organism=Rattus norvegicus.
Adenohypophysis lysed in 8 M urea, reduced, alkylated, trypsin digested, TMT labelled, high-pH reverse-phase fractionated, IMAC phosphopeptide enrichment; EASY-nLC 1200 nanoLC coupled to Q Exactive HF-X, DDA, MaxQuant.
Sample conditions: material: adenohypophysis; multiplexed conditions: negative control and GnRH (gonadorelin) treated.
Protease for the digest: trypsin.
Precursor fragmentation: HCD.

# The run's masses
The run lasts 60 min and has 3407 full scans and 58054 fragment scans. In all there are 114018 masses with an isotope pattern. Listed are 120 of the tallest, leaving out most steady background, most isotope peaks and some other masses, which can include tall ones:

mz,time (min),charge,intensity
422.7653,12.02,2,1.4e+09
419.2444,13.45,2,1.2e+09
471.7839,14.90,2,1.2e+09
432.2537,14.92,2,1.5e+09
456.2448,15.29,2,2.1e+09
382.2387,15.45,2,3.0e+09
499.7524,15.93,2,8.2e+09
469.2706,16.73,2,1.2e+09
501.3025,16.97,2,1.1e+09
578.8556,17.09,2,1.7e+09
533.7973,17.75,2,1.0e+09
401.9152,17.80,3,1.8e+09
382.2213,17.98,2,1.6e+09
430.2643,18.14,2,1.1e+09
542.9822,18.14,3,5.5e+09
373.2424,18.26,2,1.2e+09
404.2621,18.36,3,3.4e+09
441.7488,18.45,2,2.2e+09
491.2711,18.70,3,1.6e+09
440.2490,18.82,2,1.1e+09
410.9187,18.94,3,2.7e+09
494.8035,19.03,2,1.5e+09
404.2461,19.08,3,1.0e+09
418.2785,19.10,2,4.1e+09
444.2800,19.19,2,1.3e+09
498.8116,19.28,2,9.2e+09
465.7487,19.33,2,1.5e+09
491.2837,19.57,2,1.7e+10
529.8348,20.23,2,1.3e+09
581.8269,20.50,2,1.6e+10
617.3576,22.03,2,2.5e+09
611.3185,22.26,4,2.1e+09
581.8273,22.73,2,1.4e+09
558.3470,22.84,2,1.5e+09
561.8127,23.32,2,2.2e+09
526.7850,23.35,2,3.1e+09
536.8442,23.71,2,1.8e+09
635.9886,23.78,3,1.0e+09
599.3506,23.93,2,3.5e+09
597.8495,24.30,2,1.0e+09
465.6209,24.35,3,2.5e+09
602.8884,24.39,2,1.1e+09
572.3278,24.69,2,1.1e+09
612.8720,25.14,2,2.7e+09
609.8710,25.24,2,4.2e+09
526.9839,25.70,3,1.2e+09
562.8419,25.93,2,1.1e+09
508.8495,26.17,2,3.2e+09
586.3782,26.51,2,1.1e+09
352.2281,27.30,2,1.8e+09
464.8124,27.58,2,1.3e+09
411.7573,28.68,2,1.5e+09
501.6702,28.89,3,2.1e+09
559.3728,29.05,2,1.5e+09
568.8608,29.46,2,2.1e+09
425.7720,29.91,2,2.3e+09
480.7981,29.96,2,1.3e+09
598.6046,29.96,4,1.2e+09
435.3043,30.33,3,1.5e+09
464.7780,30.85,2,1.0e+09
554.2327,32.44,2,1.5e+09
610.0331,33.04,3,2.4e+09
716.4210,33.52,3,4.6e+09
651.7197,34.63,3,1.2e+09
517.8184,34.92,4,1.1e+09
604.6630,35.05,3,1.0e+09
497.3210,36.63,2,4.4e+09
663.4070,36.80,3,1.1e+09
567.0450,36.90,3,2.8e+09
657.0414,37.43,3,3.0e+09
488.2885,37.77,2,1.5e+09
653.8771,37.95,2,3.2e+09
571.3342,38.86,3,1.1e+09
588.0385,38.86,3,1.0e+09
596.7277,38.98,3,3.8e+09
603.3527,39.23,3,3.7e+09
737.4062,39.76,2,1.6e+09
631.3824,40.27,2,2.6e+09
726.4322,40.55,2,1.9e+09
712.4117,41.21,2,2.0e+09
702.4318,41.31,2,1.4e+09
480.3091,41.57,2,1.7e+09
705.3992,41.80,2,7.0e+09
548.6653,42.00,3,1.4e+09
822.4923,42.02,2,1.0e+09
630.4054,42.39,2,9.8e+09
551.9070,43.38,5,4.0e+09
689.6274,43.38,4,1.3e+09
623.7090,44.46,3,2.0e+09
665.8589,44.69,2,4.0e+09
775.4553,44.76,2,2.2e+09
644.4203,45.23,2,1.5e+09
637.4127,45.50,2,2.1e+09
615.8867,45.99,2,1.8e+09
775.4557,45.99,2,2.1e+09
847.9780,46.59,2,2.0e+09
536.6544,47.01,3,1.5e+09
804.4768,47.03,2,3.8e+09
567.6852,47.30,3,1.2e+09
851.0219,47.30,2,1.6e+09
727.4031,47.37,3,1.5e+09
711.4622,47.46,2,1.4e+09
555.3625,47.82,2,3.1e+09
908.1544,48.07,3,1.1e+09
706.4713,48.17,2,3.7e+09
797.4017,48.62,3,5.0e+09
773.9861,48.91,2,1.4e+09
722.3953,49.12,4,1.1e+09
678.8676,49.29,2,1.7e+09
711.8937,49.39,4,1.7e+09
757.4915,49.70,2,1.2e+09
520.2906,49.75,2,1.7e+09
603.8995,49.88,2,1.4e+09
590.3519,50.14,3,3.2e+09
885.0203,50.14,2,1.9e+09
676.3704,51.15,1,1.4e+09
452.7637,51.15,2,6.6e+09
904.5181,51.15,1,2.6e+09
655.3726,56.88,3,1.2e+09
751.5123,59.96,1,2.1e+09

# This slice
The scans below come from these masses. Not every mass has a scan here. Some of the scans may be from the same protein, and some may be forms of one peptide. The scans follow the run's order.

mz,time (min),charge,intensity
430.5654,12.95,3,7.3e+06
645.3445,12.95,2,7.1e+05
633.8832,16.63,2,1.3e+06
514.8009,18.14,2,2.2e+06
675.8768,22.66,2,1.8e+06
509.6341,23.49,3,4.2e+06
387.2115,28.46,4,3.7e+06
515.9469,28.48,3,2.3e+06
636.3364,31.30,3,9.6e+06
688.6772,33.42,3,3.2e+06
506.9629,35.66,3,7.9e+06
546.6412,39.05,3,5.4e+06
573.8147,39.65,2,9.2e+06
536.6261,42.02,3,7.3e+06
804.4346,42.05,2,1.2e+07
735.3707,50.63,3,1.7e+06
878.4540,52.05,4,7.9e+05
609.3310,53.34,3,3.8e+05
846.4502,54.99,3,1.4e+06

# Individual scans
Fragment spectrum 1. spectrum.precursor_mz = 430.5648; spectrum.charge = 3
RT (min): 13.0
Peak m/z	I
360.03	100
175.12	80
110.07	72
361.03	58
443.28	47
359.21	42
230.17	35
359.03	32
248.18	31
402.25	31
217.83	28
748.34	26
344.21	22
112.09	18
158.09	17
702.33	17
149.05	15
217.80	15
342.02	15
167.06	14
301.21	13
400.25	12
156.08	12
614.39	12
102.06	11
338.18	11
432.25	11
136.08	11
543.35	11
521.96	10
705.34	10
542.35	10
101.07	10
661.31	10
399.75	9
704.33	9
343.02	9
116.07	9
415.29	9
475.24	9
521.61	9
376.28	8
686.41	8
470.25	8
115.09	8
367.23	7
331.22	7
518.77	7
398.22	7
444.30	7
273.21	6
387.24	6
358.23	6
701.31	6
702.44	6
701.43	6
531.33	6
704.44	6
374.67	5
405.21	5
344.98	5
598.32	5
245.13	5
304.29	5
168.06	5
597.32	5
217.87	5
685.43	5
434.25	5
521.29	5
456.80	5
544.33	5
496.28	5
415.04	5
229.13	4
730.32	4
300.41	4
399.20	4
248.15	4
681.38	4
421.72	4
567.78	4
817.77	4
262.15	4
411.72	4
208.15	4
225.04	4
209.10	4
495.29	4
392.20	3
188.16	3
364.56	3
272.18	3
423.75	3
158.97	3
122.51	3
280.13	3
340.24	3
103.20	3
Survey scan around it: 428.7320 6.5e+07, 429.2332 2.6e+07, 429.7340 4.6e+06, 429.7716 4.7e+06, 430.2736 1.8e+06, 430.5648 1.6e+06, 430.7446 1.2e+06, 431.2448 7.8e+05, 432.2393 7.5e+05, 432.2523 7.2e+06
Peak identities:
- 175.12: y(1) +R
- 338.18: y(2) +Y
- 475.24: y(3) +H
- 661.31: y(5) +GE
- 748.34: y(6) +S
- 374.67: y(6)++
- 344.21: b(1) +[TMT6plex]-N
- 443.28: b(2) +V
- 542.35: b(3) +V
- 686.41: b(5) +SG
- 158.09: y(1)-NH3
- 415.29: a(2)
- 102.06: imm. E
- 110.07: imm. H
- 112.09: imm. R-NH3
- 136.08: imm. Y
- 230.17: tag ion
Peptide: [TMT6plex]-NVVSGEHYR (0.99)
Protein: Transmembrane protein 259 (Tmem259, F1LPC5)

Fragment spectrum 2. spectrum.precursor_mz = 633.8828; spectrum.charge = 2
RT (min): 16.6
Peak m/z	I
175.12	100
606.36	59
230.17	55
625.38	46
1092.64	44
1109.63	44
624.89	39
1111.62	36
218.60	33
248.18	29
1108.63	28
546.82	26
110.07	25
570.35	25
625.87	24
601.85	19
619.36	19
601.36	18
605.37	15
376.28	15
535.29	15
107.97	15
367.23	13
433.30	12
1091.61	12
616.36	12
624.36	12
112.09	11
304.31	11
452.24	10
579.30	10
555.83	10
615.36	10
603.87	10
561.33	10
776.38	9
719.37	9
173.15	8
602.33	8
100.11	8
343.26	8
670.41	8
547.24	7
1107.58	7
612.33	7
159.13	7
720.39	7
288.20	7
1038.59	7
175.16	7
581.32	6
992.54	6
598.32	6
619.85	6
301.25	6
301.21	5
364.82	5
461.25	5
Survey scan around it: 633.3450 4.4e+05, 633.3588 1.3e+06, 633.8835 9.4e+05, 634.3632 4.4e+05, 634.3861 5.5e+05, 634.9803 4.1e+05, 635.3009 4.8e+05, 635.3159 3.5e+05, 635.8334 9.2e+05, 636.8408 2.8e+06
Peak identities: -
Peptide: unidentified

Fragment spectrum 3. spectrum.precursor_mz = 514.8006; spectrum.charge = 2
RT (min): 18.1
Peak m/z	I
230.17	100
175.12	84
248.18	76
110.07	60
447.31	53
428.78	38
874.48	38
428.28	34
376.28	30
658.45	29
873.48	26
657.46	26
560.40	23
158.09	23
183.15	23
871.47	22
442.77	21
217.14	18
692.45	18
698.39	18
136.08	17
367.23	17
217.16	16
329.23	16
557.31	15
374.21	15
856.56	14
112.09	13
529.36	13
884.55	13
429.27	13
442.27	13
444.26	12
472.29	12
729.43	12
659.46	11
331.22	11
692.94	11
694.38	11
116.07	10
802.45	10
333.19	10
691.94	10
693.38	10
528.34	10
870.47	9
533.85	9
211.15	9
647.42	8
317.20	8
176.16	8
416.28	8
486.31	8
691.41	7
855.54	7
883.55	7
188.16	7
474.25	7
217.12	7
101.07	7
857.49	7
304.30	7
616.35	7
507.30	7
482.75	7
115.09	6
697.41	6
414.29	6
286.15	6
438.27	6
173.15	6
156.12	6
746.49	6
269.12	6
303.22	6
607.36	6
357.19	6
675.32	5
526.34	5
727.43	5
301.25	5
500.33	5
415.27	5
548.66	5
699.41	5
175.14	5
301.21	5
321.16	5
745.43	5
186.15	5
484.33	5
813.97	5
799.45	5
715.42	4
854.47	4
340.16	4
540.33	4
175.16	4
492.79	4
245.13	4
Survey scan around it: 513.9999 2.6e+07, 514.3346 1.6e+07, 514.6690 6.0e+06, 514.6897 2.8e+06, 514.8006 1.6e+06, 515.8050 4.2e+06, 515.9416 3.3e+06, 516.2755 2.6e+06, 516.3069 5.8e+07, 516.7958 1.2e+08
Peak identities:
- 175.12: y(1) +R
- 472.29: y(4) +PLS
- 698.39: y(6) +PE
- 331.22: b(1) +[TMT6plex]-T
- 428.28: b(2) +P
- 557.31: b(3) +E
- 854.47: b(6) +PLS
- 158.09: y(1)-NH3
- 245.13: y(2)-NH3
- 303.22: a(1)
- 112.09: imm. R-NH3
- 230.17: tag ion
Peptide: [TMT6plex]-TPEPLSR (0.80)
Protein: HID1 domain containing (Hid1, D4A0C3), if the peptide is right

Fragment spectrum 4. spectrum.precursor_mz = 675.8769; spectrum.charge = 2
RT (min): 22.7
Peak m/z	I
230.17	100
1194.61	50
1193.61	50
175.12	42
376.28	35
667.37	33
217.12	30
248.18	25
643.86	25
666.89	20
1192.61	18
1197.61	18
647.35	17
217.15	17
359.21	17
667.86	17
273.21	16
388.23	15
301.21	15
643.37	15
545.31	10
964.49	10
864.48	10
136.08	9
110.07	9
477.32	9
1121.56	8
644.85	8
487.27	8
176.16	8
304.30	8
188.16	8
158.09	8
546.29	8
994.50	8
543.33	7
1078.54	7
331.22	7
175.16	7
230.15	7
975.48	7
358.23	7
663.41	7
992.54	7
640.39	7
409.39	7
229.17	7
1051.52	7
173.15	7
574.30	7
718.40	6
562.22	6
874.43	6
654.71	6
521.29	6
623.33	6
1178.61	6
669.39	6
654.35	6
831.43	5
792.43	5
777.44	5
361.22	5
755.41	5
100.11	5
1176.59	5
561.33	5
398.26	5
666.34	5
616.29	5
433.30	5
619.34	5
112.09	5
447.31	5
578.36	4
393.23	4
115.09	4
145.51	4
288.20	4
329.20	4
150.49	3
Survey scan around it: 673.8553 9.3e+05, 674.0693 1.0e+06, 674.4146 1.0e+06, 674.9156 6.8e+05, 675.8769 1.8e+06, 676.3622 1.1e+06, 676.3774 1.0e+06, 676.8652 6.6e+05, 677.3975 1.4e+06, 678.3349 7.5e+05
Peak identities:
- 376.28: y(1) +K[TMT6plex]
- 477.32: y(2) +T
- 663.41: y(3) +W
- 777.44: y(4) +N
- 864.48: y(5) +S
- 992.54: y(6) +Q
- 359.21: b(1) +[TMT6plex]-E
- 487.27: b(2) +Q
- 574.30: b(3) +S
- 874.43: b(5) +NW
- 975.48: b(6) +T
- 331.22: a(1)
- 667.37: precursor-NH3++
- 230.17: tag ion
Peptide: [TMT6plex]-EQSNWTK[TMT6plex] (0.99)
Protein: 5'-3' exoribonuclease 1 (Xrn1, D4ABN8)
Looks chimeric with: [TMT6plex]-QYGITGDNVR (2+, m/z 676.36): y(1) 175.12, y(3) 388.23, b(2) 521.29, y(8) 831.43, b(7) 964.49, y(9) 994.50, b(8) 1078.54

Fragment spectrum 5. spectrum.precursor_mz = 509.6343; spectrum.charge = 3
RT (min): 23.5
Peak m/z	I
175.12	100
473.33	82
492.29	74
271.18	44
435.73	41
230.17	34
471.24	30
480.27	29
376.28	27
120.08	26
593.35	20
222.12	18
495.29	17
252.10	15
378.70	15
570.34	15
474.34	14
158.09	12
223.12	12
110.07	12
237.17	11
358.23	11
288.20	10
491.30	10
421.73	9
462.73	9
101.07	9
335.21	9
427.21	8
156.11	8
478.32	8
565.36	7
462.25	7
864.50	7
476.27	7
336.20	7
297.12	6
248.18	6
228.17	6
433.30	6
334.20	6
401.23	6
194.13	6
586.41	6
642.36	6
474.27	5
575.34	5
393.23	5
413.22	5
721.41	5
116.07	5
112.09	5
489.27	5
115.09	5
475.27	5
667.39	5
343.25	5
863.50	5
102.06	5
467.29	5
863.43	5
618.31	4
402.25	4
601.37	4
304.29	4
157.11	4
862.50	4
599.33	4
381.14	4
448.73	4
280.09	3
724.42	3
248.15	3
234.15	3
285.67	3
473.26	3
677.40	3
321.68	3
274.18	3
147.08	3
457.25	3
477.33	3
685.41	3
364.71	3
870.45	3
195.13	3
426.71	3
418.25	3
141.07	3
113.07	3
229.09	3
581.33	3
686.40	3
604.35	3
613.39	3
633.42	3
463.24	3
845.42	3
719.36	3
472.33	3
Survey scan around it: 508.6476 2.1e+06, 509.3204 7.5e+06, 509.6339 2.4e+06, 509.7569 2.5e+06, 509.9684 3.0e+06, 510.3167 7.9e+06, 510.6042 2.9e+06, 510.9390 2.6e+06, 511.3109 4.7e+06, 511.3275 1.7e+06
Peak identities:
- 376.28: y(1) +K[TMT6plex]
- 473.33: y(2) +P
- 237.17: y(2)++
- 586.41: y(3) +L
- 358.23: b(1) +[TMT6plex]-Q
- 495.29: b(2) +H
- 248.15: b(2)++
- 642.36: b(3) +F
- 321.68: b(3)++
- 378.70: b(4)++ +N
- 870.45: b(5) +N
- 435.73: b(5)++
- 471.24: b(6)++ +A
- 426.71: b(5)-H2O++
- 427.21: b(5)-NH3++
- 462.73: b(6)-NH3++
- 467.29: a(2)
- 413.22: int(NNAL)
- 101.07: imm. Q
- 110.07: imm. H
- 120.08: imm. F
- 230.17: tag ion
Peptide: [TMT6plex]-QHFNNALPK[TMT6plex] (0.99)
Protein: Serine/threonine-protein kinase DCLK2 (Dclk2, Q5MPA9)
Looks chimeric with: [TMT6plex]-QMETSGPPAGGLR (3+, m/z 510.60): y(1) 175.12, y(2) 288.20, y(4) 402.25, b(2) 489.27, y(6) 570.34, b(3) 618.31, y(7) 667.39, b(4) 719.36, y(8) 724.42

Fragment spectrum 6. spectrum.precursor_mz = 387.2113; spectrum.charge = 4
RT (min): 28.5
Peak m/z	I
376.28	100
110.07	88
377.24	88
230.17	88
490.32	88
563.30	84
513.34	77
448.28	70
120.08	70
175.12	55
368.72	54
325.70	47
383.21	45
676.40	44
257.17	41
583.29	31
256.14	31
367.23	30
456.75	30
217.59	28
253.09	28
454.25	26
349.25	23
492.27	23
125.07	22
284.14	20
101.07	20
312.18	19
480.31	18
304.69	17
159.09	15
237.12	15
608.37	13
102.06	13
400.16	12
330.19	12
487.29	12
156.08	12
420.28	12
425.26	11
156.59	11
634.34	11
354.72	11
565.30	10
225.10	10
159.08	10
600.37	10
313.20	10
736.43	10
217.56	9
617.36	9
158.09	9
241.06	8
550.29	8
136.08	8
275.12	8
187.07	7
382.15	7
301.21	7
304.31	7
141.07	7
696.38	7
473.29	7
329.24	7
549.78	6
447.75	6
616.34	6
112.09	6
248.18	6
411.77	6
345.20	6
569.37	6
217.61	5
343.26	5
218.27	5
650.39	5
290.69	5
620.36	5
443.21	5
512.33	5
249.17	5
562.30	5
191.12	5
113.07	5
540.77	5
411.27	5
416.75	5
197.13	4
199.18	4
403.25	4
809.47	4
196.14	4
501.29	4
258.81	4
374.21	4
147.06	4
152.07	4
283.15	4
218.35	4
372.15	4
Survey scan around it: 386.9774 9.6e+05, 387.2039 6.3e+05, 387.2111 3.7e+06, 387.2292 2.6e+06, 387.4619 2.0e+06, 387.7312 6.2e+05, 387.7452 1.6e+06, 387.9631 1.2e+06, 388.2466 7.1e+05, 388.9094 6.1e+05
Peak identities:
- 376.28: y(1) +K[TMT6plex]
- 513.34: y(2) +H
- 257.17: y(2)++
- 325.70: y(3)++ +H
- 383.21: y(4)++ +D
- 456.75: y(5)++ +F
- 492.27: y(6)++ +A
- 549.78: y(7)++ +D
- 377.24: b(1) +[TMT6plex]-F
- 448.28: b(2) +A
- 563.30: b(3) +D
- 634.34: b(4) +A
- 374.21: y(4)-H2O++
- 447.75: y(5)-H2O++
- 540.77: y(7)-H2O++
- 349.25: a(1)
- 420.28: a(2)
- 159.08: int(AD-CO)
- 187.07: int(AD)
- 225.10: int(DH-CO)
- 253.09: int(DH)
- 275.12: int(HH)
- 400.16: int(FDH)
- 110.07: imm. H
- 120.08: imm. F
- 230.17: tag ion
- 550.29: y(7)++ isotope
Peptide: [TMT6plex]-FADAFDHHK[TMT6plex] (0.99)
Protein: Kelch repeat and BTB domain containing 7 (Kbtbd7, A0A8I6AT07)
Looks chimeric with: [TMT6plex]-HLQQLIEAAHR (4+, m/z 386.98): y(1) 175.12, y(2) 312.18, y(4) 454.25, b(2) 480.31, y(5) 583.29, b(3) 608.37, y(6) 696.38, b(4) 736.43

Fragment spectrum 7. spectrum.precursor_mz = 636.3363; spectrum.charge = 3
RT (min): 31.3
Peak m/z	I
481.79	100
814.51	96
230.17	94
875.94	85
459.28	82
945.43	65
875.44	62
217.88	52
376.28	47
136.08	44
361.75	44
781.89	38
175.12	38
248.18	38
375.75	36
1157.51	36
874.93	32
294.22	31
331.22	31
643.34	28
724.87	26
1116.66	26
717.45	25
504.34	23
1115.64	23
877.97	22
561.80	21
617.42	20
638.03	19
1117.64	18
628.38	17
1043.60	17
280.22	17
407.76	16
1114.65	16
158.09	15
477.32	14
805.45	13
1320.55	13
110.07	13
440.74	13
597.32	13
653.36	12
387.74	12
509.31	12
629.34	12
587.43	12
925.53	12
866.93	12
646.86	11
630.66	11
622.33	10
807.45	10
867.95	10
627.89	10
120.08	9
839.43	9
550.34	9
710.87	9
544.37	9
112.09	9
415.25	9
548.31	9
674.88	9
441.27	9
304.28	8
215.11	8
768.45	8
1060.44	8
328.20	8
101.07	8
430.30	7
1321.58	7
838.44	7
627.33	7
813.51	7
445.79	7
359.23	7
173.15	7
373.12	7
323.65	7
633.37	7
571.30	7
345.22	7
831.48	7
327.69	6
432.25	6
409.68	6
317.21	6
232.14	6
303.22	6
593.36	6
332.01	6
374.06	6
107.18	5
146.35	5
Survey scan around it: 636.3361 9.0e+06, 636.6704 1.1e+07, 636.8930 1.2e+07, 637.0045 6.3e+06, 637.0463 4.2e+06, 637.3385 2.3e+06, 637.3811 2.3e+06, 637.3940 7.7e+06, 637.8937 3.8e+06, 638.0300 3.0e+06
Peak identities:
- 175.12: y(1) +R
- 232.14: y(2) +G
- 345.22: y(3) +L
- 459.28: y(4) +N
- 622.33: y(5) +Y
- 945.43: y(7) +C[Carbamidomethyl]Y
- 1060.44: y(8) +D
- 1157.51: y(9) +P
- 1320.55: y(10) +Y
- 587.43: b(1) +[TMT6plex]-K[TMT6plex]
- 294.22: b(1)++
- 375.75: b(2)++ +Y
- 481.79: b(4)++ +PD
- 561.80: b(5)++ +C[Carbamidomethyl]
- 643.34: b(6)++ +Y
- 724.87: b(7)++ +Y
- 781.89: b(8)++ +N
- 838.44: b(9)++ +L
- 866.93: b(10)++ +G
- 158.09: y(1)-NH3
- 215.11: y(2)-NH3
- 328.20: y(3)-NH3
- 630.66: precursor-NH3+++
- 373.12: int(PDC[Carbamidomethyl])
- 112.09: imm. R-NH3
- 136.08: imm. Y
- 230.17: tag ion
Peptide: [TMT6plex]-K[TMT6plex]YPDC[Carbamidomethyl]YYNLGR (0.99)
Protein: Protein O-mannosyl-transferase TMTC4 (Tmtc4, F1MAQ6)

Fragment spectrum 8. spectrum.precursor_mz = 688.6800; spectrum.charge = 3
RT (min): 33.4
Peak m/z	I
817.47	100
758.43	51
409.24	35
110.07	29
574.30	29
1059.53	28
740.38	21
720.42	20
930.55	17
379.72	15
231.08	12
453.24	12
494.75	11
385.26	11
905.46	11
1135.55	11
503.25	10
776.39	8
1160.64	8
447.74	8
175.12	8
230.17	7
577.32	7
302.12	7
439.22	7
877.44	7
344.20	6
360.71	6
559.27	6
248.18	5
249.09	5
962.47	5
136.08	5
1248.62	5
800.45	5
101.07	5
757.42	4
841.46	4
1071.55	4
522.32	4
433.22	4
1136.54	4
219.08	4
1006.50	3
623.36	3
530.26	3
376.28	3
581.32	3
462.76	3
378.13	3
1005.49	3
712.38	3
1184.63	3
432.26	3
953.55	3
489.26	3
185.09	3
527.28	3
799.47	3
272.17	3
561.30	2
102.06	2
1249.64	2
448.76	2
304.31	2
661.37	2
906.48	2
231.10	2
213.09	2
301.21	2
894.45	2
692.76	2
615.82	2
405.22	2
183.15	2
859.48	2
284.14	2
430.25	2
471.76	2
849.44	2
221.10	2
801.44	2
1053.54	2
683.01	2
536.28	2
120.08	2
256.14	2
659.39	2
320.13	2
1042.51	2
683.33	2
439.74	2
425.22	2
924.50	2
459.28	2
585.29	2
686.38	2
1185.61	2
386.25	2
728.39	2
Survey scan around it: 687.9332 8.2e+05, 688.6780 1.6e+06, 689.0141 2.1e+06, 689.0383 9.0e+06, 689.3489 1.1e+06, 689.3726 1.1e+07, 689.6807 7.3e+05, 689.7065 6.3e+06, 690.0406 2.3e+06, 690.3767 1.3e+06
Peak identities:
- 175.12: y(1) +R
- 432.26: y(4) +AVS
- 561.30: y(5) +E
- 776.39: y(7) +SQ
- 962.47: y(8) +W
- 1059.53: y(9) +P
- 530.26: y(9)++
- 301.21: b(1) +[TMT6plex]-A
- 430.25: b(2) +E
- 577.32: b(3) +F
- 740.38: b(4) +Y
- 877.44: b(5) +H
- 439.22: b(5)++
- 1005.49: b(6) +Q
- 503.25: b(6)++
- 1042.51: y(9)-NH3
- 585.29: y(10)-H2O++
- 712.38: a(4)
- 849.44: a(5)
- 683.01: precursor-NH3+++
- 101.07: imm. Q
- 102.06: imm. E
- 110.07: imm. H
- 120.08: imm. F
- 136.08: imm. Y
- 230.17: tag ion
- 1006.50: b(6) isotope
Peptide: [TMT6plex]-AEFYHQPWSQEAVSR (0.99)
Protein: SWI/SNF related, matrix associated, actin dependent regulator of chromatin, subfamily d, member 3 (Smarcd3, A0A8I5ZQQ2)
Looks chimeric with: [TMT6plex]-AASDIAM[Oxidation]TELPPTHPIR (3+, m/z 689.04): y(3) 385.26, b(3) 459.28, y(4) 522.32, b(4) 574.30, y(5) 623.36, y(6) 720.42, b(6) 758.43, y(7) 817.47, b(7) 905.46, y(8) 930.55, b(9) 1135.55, y(10) 1160.64

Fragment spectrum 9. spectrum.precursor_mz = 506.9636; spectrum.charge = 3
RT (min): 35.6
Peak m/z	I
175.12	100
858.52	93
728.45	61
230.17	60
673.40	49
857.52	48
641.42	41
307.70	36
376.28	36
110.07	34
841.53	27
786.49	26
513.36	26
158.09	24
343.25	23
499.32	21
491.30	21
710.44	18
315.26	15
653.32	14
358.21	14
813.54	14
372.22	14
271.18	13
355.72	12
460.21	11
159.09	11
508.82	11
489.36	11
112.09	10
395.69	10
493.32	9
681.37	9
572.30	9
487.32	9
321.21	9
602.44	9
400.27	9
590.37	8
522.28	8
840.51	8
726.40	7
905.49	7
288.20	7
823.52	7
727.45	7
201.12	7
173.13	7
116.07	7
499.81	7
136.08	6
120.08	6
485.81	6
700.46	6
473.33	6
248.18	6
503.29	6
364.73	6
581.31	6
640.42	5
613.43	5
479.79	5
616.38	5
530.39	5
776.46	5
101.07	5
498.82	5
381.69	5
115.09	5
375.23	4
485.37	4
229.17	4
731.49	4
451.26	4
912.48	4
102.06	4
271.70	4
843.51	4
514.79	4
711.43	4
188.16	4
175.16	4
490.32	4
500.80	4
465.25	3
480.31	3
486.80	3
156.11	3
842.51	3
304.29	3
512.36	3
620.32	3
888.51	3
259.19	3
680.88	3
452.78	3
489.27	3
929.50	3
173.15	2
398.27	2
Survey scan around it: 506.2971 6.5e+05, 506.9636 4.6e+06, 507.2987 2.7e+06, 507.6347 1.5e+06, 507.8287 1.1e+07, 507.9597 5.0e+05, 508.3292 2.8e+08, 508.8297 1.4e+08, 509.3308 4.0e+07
Peak identities:
- 376.28: y(1) +K[TMT6plex]
- 491.30: y(2) +D
- 590.37: y(3) +V
- 776.46: y(4) +W
- 905.49: y(5) +E
- 307.70: b(3)++ +[TMT6plex]-RLD
- 372.22: b(4)++ +E
- 929.50: b(5) +W
- 465.25: b(5)++
- 514.79: b(6)++ +V
- 572.30: b(7)++ +D
- 726.40: b(4)-NH3
- 912.48: b(5)-NH3
- 102.06: imm. E
- 112.09: imm. R-NH3
- 159.09: imm. W
- 230.17: tag ion
Peptide: [TMT6plex]-RLDEWVDK[TMT6plex] (0.90)
Protein: Histone acetyltransferase KAT8 (Kat8, Q5XI06)

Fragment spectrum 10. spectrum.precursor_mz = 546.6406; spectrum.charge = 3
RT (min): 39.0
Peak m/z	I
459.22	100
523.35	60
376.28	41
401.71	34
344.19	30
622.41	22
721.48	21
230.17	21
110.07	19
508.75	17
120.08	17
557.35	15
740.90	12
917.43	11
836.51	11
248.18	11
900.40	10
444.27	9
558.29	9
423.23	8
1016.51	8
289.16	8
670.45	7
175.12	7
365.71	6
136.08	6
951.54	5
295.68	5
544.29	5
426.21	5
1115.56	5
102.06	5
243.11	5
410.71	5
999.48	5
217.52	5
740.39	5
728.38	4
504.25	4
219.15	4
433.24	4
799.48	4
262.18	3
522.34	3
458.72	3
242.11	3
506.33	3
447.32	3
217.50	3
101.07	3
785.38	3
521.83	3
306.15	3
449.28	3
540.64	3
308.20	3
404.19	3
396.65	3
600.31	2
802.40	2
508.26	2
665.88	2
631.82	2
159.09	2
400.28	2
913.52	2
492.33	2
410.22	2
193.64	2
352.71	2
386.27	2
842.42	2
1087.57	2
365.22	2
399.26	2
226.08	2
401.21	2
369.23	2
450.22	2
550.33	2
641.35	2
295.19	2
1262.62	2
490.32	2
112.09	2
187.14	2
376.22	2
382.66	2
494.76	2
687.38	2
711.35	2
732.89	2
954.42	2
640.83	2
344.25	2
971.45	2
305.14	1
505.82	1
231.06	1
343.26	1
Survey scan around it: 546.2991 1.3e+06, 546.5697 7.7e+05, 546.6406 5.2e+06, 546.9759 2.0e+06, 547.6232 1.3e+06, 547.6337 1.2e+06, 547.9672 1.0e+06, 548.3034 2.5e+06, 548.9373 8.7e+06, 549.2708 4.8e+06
Peak identities:
- 376.28: y(1) +K[TMT6plex]
- 523.35: y(2) +F
- 262.18: y(2)++
- 622.41: y(3) +V
- 721.48: y(4) +V
- 836.51: y(5) +D
- 951.54: y(6) +D
- 386.27: b(1) +[TMT6plex]-R
- 193.64: b(1)++
- 687.38: b(3) +WD
- 344.19: b(3)++
- 802.40: b(4) +D
- 401.71: b(4)++
- 917.43: b(5) +D
- 459.22: b(5)++
- 1016.51: b(6) +V
- 508.75: b(6)++
- 1115.56: b(7) +V
- 558.29: b(7)++
- 631.82: b(8)++ +F
- 785.38: b(4)-NH3
- 900.40: b(5)-NH3
- 450.22: b(5)-H2O++
- 999.48: b(6)-NH3
- 1087.57: a(7)
- 540.64: precursor-H2O+++
- 231.06: int(DD)
- 112.09: imm. R-NH3
- 120.08: imm. F
- 159.09: imm. W
- 230.17: tag ion
Peptide: [TMT6plex]-RWDDDVVFK[TMT6plex] (0.99)
Protein: Spliceosome-associated protein CWC15 homolog (Cwc15, Q5BJP2)

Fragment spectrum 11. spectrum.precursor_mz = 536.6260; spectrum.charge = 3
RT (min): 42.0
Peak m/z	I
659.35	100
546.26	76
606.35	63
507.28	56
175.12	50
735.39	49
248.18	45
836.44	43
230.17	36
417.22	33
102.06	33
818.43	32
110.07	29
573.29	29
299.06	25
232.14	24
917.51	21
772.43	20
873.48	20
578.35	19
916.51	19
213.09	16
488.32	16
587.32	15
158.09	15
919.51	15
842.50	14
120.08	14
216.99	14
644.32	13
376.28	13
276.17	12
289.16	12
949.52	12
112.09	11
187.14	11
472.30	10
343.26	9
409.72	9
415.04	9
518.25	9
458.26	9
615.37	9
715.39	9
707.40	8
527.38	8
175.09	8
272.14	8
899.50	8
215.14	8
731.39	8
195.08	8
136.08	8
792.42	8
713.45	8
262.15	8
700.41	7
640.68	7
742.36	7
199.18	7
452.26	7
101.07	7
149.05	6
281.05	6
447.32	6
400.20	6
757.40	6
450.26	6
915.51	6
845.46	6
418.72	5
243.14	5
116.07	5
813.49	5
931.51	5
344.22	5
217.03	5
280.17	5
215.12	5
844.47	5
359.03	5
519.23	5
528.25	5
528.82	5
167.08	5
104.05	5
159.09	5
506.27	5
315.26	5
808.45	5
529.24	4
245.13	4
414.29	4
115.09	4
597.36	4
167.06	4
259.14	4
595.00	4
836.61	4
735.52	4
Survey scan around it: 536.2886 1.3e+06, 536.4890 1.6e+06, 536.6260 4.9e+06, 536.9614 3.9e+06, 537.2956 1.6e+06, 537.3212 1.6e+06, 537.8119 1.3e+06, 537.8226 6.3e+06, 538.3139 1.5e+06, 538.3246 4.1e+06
Peak identities:
- 175.12: y(1) +R
- 289.16: y(2) +N
- 417.22: y(3) +Q
- 546.26: y(4) +E
- 659.35: y(5) +L
- 772.43: y(6) +L
- 873.48: y(7) +T
- 450.26: b(2) +[TMT6plex]-GY
- 507.28: b(3) +G
- 606.35: b(4) +V
- 735.39: b(5) +E
- 836.44: b(6) +T
- 949.52: b(7) +L
- 158.09: y(1)-NH3
- 272.14: y(2)-NH3
- 400.20: y(3)-NH3
- 528.25: y(4)-H2O
- 529.24: y(4)-NH3
- 818.43: b(6)-H2O
- 931.51: b(7)-H2O
- 578.35: a(4)
- 808.45: a(6)
- 187.14: int(TL-CO)
- 215.14: int(TL)
- 243.14: int(LE)
- 101.07: imm. Q
- 102.06: imm. E
- 112.09: imm. R-NH3
- 136.08: imm. Y
- 230.17: tag ion
Peptide: [TMT6plex]-GYGVETLLEQNR (0.99)
Protein: Constitutive coactivator of peroxisome proliferator-activated receptor gamma (Fam120b, A0A0G2K8J8)

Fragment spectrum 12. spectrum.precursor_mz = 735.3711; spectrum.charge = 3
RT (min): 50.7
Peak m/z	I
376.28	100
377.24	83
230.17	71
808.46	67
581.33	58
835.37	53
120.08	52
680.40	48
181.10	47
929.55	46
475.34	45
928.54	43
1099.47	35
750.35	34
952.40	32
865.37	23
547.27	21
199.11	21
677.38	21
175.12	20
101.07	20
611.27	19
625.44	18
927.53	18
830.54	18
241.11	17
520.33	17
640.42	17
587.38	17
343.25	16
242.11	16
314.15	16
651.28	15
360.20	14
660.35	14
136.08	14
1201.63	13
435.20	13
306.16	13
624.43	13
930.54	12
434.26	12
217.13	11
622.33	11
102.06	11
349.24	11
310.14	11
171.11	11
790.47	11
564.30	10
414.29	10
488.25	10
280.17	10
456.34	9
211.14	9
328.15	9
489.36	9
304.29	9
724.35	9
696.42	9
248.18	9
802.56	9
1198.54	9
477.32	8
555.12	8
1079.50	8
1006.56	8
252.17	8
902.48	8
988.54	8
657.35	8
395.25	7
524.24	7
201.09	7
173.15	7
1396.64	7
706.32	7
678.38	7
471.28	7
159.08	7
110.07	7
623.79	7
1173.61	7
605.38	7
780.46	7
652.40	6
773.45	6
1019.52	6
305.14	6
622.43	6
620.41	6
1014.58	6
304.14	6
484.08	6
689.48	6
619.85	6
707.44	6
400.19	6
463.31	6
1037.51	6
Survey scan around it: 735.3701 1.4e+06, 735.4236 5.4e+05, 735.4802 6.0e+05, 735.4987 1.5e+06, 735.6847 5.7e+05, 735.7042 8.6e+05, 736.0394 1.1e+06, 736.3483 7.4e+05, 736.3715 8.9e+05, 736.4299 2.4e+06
Peak identities:
- 175.12: y(1) +R
- 306.16: y(2) +M
- 435.20: y(3) +E
- 651.28: y(5) +TD
- 750.35: y(6) +V
- 865.37: y(7) +N[Deamidated]
- 952.40: y(8) +S
- 1099.47: y(9) +F
- 1198.54: y(10) +V
- 1396.64: y(12) +PT
- 434.26: b(2) +[TMT6plex]-GF
- 581.33: b(3) +F
- 680.40: b(4) +V
- 808.46: b(5) +Q
- 1006.56: b(7) +PT
- 988.54: b(7)-H2O
- 652.40: a(4)
- 780.46: a(5)
- 101.07: imm. Q
- 102.06: imm. E
- 120.08: imm. F
- 230.17: tag ion
Peptide: [TMT6plex]-GFFVQPTVFSN[Deamidated]VTDEMR (0.98)
Protein: Aldehyde dehydrogenase 1A1 (Aldh1a1, P51647) (or a close relative)

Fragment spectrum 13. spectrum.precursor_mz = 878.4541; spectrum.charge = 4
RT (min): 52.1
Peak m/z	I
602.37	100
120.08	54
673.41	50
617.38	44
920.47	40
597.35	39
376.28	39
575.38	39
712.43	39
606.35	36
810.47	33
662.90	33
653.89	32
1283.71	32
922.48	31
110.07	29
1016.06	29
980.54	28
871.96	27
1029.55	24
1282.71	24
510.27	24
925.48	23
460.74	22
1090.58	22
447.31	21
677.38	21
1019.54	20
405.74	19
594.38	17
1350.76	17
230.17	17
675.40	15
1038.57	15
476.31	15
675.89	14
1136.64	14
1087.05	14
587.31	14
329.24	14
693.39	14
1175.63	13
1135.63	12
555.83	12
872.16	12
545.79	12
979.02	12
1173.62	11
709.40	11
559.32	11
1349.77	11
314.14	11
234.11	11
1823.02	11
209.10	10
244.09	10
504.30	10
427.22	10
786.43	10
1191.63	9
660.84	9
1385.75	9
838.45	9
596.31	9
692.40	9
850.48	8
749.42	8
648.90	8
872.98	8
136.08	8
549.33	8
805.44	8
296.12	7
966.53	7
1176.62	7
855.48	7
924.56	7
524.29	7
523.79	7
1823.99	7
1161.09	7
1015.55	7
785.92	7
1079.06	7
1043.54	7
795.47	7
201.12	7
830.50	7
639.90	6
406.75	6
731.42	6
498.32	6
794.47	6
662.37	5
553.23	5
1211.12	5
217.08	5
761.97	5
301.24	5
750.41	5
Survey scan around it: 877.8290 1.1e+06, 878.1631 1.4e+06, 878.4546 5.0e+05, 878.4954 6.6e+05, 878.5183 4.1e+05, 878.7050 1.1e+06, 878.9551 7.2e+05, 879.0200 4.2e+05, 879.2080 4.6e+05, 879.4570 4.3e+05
Peak identities:
- 376.28: y(1) +K[TMT6plex]
- 447.31: y(2) +A
- 594.38: y(3) +F
- 709.40: y(4) +D
- 838.45: y(5) +E
- 925.48: y(6) +S
- 1038.57: y(7) +L
- 1175.63: y(8) +H
- 1385.75: y(10) +PL
- 693.39: y(10)++
- 750.41: y(11)++ +N
- 785.92: y(12)++ +A
- 524.29: y(12)+++
- 871.96: y(14)++ +GD
- 922.48: y(15)++ +T
- 979.02: y(16)++ +L
- 1043.54: y(17)++ +E
- 1087.05: y(18)++ +S
- 1211.12: y(20)++ +TF
- 549.33: b(3) +[TMT6plex]-AFT
- 677.38: b(4) +Q
- 805.44: b(5) +Q
- 920.47: b(6) +D
- 1019.54: b(7) +V
- 1090.58: b(8) +A
- 1191.63: b(9) +T
- 692.40: y(4)-NH3
- 1173.62: b(9)-H2O
- 244.09: int(GDA)
- 110.07: imm. H
- 120.08: imm. F
- 230.17: tag ion
- 786.43: y(12)++ isotope
Peptide: [TMT6plex]-AFTQQDVATFSELTGDANPLHLSEDFAK[TMT6plex] (0.99)
Protein: Ribonuclease P/MRP subunit p14 (Rpp14, A0A8I6A0M8)

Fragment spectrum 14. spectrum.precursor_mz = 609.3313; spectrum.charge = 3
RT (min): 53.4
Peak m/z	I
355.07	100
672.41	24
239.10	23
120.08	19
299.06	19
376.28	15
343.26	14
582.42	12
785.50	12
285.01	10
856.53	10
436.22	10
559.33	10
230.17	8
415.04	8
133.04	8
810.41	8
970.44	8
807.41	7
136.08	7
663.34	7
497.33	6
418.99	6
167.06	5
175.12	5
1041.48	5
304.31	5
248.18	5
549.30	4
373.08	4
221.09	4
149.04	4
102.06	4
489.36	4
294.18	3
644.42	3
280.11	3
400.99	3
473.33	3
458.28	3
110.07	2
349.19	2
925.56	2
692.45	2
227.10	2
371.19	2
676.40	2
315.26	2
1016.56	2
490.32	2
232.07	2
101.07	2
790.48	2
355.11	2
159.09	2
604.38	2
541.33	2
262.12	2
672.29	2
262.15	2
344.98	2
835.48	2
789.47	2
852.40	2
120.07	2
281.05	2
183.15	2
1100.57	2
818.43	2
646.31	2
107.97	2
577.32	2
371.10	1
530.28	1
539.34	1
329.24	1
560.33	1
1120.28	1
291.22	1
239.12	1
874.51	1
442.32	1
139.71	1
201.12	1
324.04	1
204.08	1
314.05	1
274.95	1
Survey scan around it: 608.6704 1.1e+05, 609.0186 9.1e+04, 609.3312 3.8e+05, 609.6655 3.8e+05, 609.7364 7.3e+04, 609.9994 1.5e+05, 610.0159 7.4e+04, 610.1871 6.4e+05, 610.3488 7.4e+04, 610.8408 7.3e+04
Peak identities:
- 175.12: y(1) +R
- 262.15: y(2) +S
- 349.19: y(3) +S
- 436.22: y(4) +S
- 549.30: y(5) +L
- 663.34: y(6) +N
- 810.41: y(7) +F
- 970.44: y(8) +C[Carbamidomethyl]
- 1041.48: y(9) +A
- 343.26: b(1) +[TMT6plex]-L
- 458.28: b(2) +D
- 559.33: b(3) +T
- 672.41: b(4) +L
- 785.50: b(5) +L
- 856.53: b(6) +A
- 1016.56: b(7) +C[Carbamidomethyl]
- 646.31: y(6)-NH3
- 315.26: a(1)
- 644.42: a(4)
- 120.08: imm. F
- 133.04: imm. C(cam)
- 230.17: tag ion
Peptide: [TMT6plex]-LDTLLAC[Carbamidomethyl]FNLSSSR (0.99)
Protein: Constitutive coactivator of peroxisome proliferator-activated receptor gamma (Fam120b, A0A0G2K8J8)

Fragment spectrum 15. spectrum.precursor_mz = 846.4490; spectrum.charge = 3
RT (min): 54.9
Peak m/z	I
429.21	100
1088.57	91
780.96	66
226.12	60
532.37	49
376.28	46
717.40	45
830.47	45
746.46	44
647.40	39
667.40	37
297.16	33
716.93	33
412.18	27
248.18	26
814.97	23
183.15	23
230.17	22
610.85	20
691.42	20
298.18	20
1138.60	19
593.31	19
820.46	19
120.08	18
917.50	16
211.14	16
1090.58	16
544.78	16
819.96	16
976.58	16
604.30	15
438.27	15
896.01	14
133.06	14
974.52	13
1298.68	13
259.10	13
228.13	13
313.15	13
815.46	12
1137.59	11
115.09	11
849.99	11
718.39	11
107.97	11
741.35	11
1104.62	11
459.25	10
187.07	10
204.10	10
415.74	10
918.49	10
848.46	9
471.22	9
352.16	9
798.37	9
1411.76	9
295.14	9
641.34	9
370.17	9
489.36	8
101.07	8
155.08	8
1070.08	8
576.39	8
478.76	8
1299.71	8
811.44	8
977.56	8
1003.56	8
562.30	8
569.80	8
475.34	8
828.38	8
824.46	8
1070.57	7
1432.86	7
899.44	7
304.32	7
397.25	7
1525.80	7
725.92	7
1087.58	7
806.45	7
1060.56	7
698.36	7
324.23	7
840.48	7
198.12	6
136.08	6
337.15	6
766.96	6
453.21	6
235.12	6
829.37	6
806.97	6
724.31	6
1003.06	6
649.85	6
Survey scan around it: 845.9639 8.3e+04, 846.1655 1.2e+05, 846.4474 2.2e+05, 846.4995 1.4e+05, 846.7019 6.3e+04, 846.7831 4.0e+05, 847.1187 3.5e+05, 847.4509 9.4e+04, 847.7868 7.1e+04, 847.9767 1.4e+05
Peak identities:
- 133.06: y(1) +N
- 204.10: y(2) +A
- 429.21: y(4) +PQ
- 741.35: y(7) +PSQ
- 798.37: y(8) +G
- 899.44: y(9) +T
- 604.30: b(3) +[TMT6plex]-MEN
- 830.47: b(5) +IL
- 917.50: b(6) +S
- 974.52: b(7) +G
- 1088.57: b(8) +N
- 1298.68: b(10) +PL
- 1411.76: b(11) +L
- 1525.80: b(12) +N
- 187.07: y(2)-NH3
- 412.18: y(4)-NH3
- 724.31: y(7)-NH3
- 1070.57: b(8)-H2O
- 1060.56: a(8)
- 259.10: int(SGN)
- 295.14: int(PSQ-H2O)
- 297.16: int(PQA)
- 313.15: int(PSQ)
- 324.23: int(PLL)
- 370.17: int(GPSQ)
- 438.27: int(NPLL)
- 101.07: imm. Q
- 230.17: tag ion
Peptide: [TMT6plex]-MENILSGNPLLNLTGPSQPQAN (0.99)
Protein: Spliceosome-associated protein CWC15 homolog (Cwc15, Q5BJP2)

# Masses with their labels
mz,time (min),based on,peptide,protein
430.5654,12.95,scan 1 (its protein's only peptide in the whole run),[TMT6plex]-NVVSGEHYR,Tmem259 (rests on one peptide)
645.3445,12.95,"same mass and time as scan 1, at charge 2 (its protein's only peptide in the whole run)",[TMT6plex]-NVVSGEHYR,Tmem259 (rests on one peptide)
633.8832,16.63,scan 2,unknown,-
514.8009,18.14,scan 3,[TMT6plex]-TPEPLSR (uncertain),"Hid1, if the peptide is right"
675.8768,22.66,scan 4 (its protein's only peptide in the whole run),[TMT6plex]-EQSNWTK[TMT6plex],Xrn1 (rests on one peptide)
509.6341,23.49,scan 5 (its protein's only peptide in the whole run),[TMT6plex]-QHFNNALPK[TMT6plex],Dclk2 (rests on one peptide)
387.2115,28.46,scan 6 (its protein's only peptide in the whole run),[TMT6plex]-FADAFDHHK[TMT6plex],Kbtbd7 (rests on one peptide)
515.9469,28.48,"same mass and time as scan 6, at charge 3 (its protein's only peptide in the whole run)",[TMT6plex]-FADAFDHHK[TMT6plex],Kbtbd7 (rests on one peptide)
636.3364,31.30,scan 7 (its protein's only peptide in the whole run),[TMT6plex]-K[TMT6plex]YPDC[Carbamidomethyl]YYNLGR,Tmtc4 (rests on one peptide)
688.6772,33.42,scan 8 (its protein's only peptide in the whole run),[TMT6plex]-AEFYHQPWSQEAVSR,Smarcd3 (rests on one peptide)
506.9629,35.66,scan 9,[TMT6plex]-RLDEWVDK[TMT6plex],Kat8
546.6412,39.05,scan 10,[TMT6plex]-RWDDDVVFK[TMT6plex],Cwc15
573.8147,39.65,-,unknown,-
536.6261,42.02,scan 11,[TMT6plex]-GYGVETLLEQNR,Fam120b
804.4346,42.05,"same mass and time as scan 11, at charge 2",[TMT6plex]-GYGVETLLEQNR,Fam120b
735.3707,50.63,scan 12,[TMT6plex]-GFFVQPTVFSN[Deamidated]VTDEMR,Aldh1a1 (or a close relative)
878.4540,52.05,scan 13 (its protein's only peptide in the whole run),[TMT6plex]-AFTQQDVATFSELTGDANPLHLSEDFAK[TMT6plex],Rpp14 (rests on one peptide)
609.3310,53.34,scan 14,[TMT6plex]-LDTLLAC[Carbamidomethyl]FNLSSSR,Fam120b
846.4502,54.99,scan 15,[TMT6plex]-MENILSGNPLLNLTGPSQPQAN,Cwc15

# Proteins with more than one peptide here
- Scans 10 and 15: 2 peptides of Spliceosome-associated protein CWC15 homolog (Cwc15, Q5BJP2). These scans cover residues 160-181 and 187-195 of its 229 residues.
- Scans 11 and 14: 2 peptides of Constitutive coactivator of peroxisome proliferator-activated receptor gamma (Fam120b, A0A0G2K8J8). These scans cover residues 571-584 and 697-708 of its 789 residues.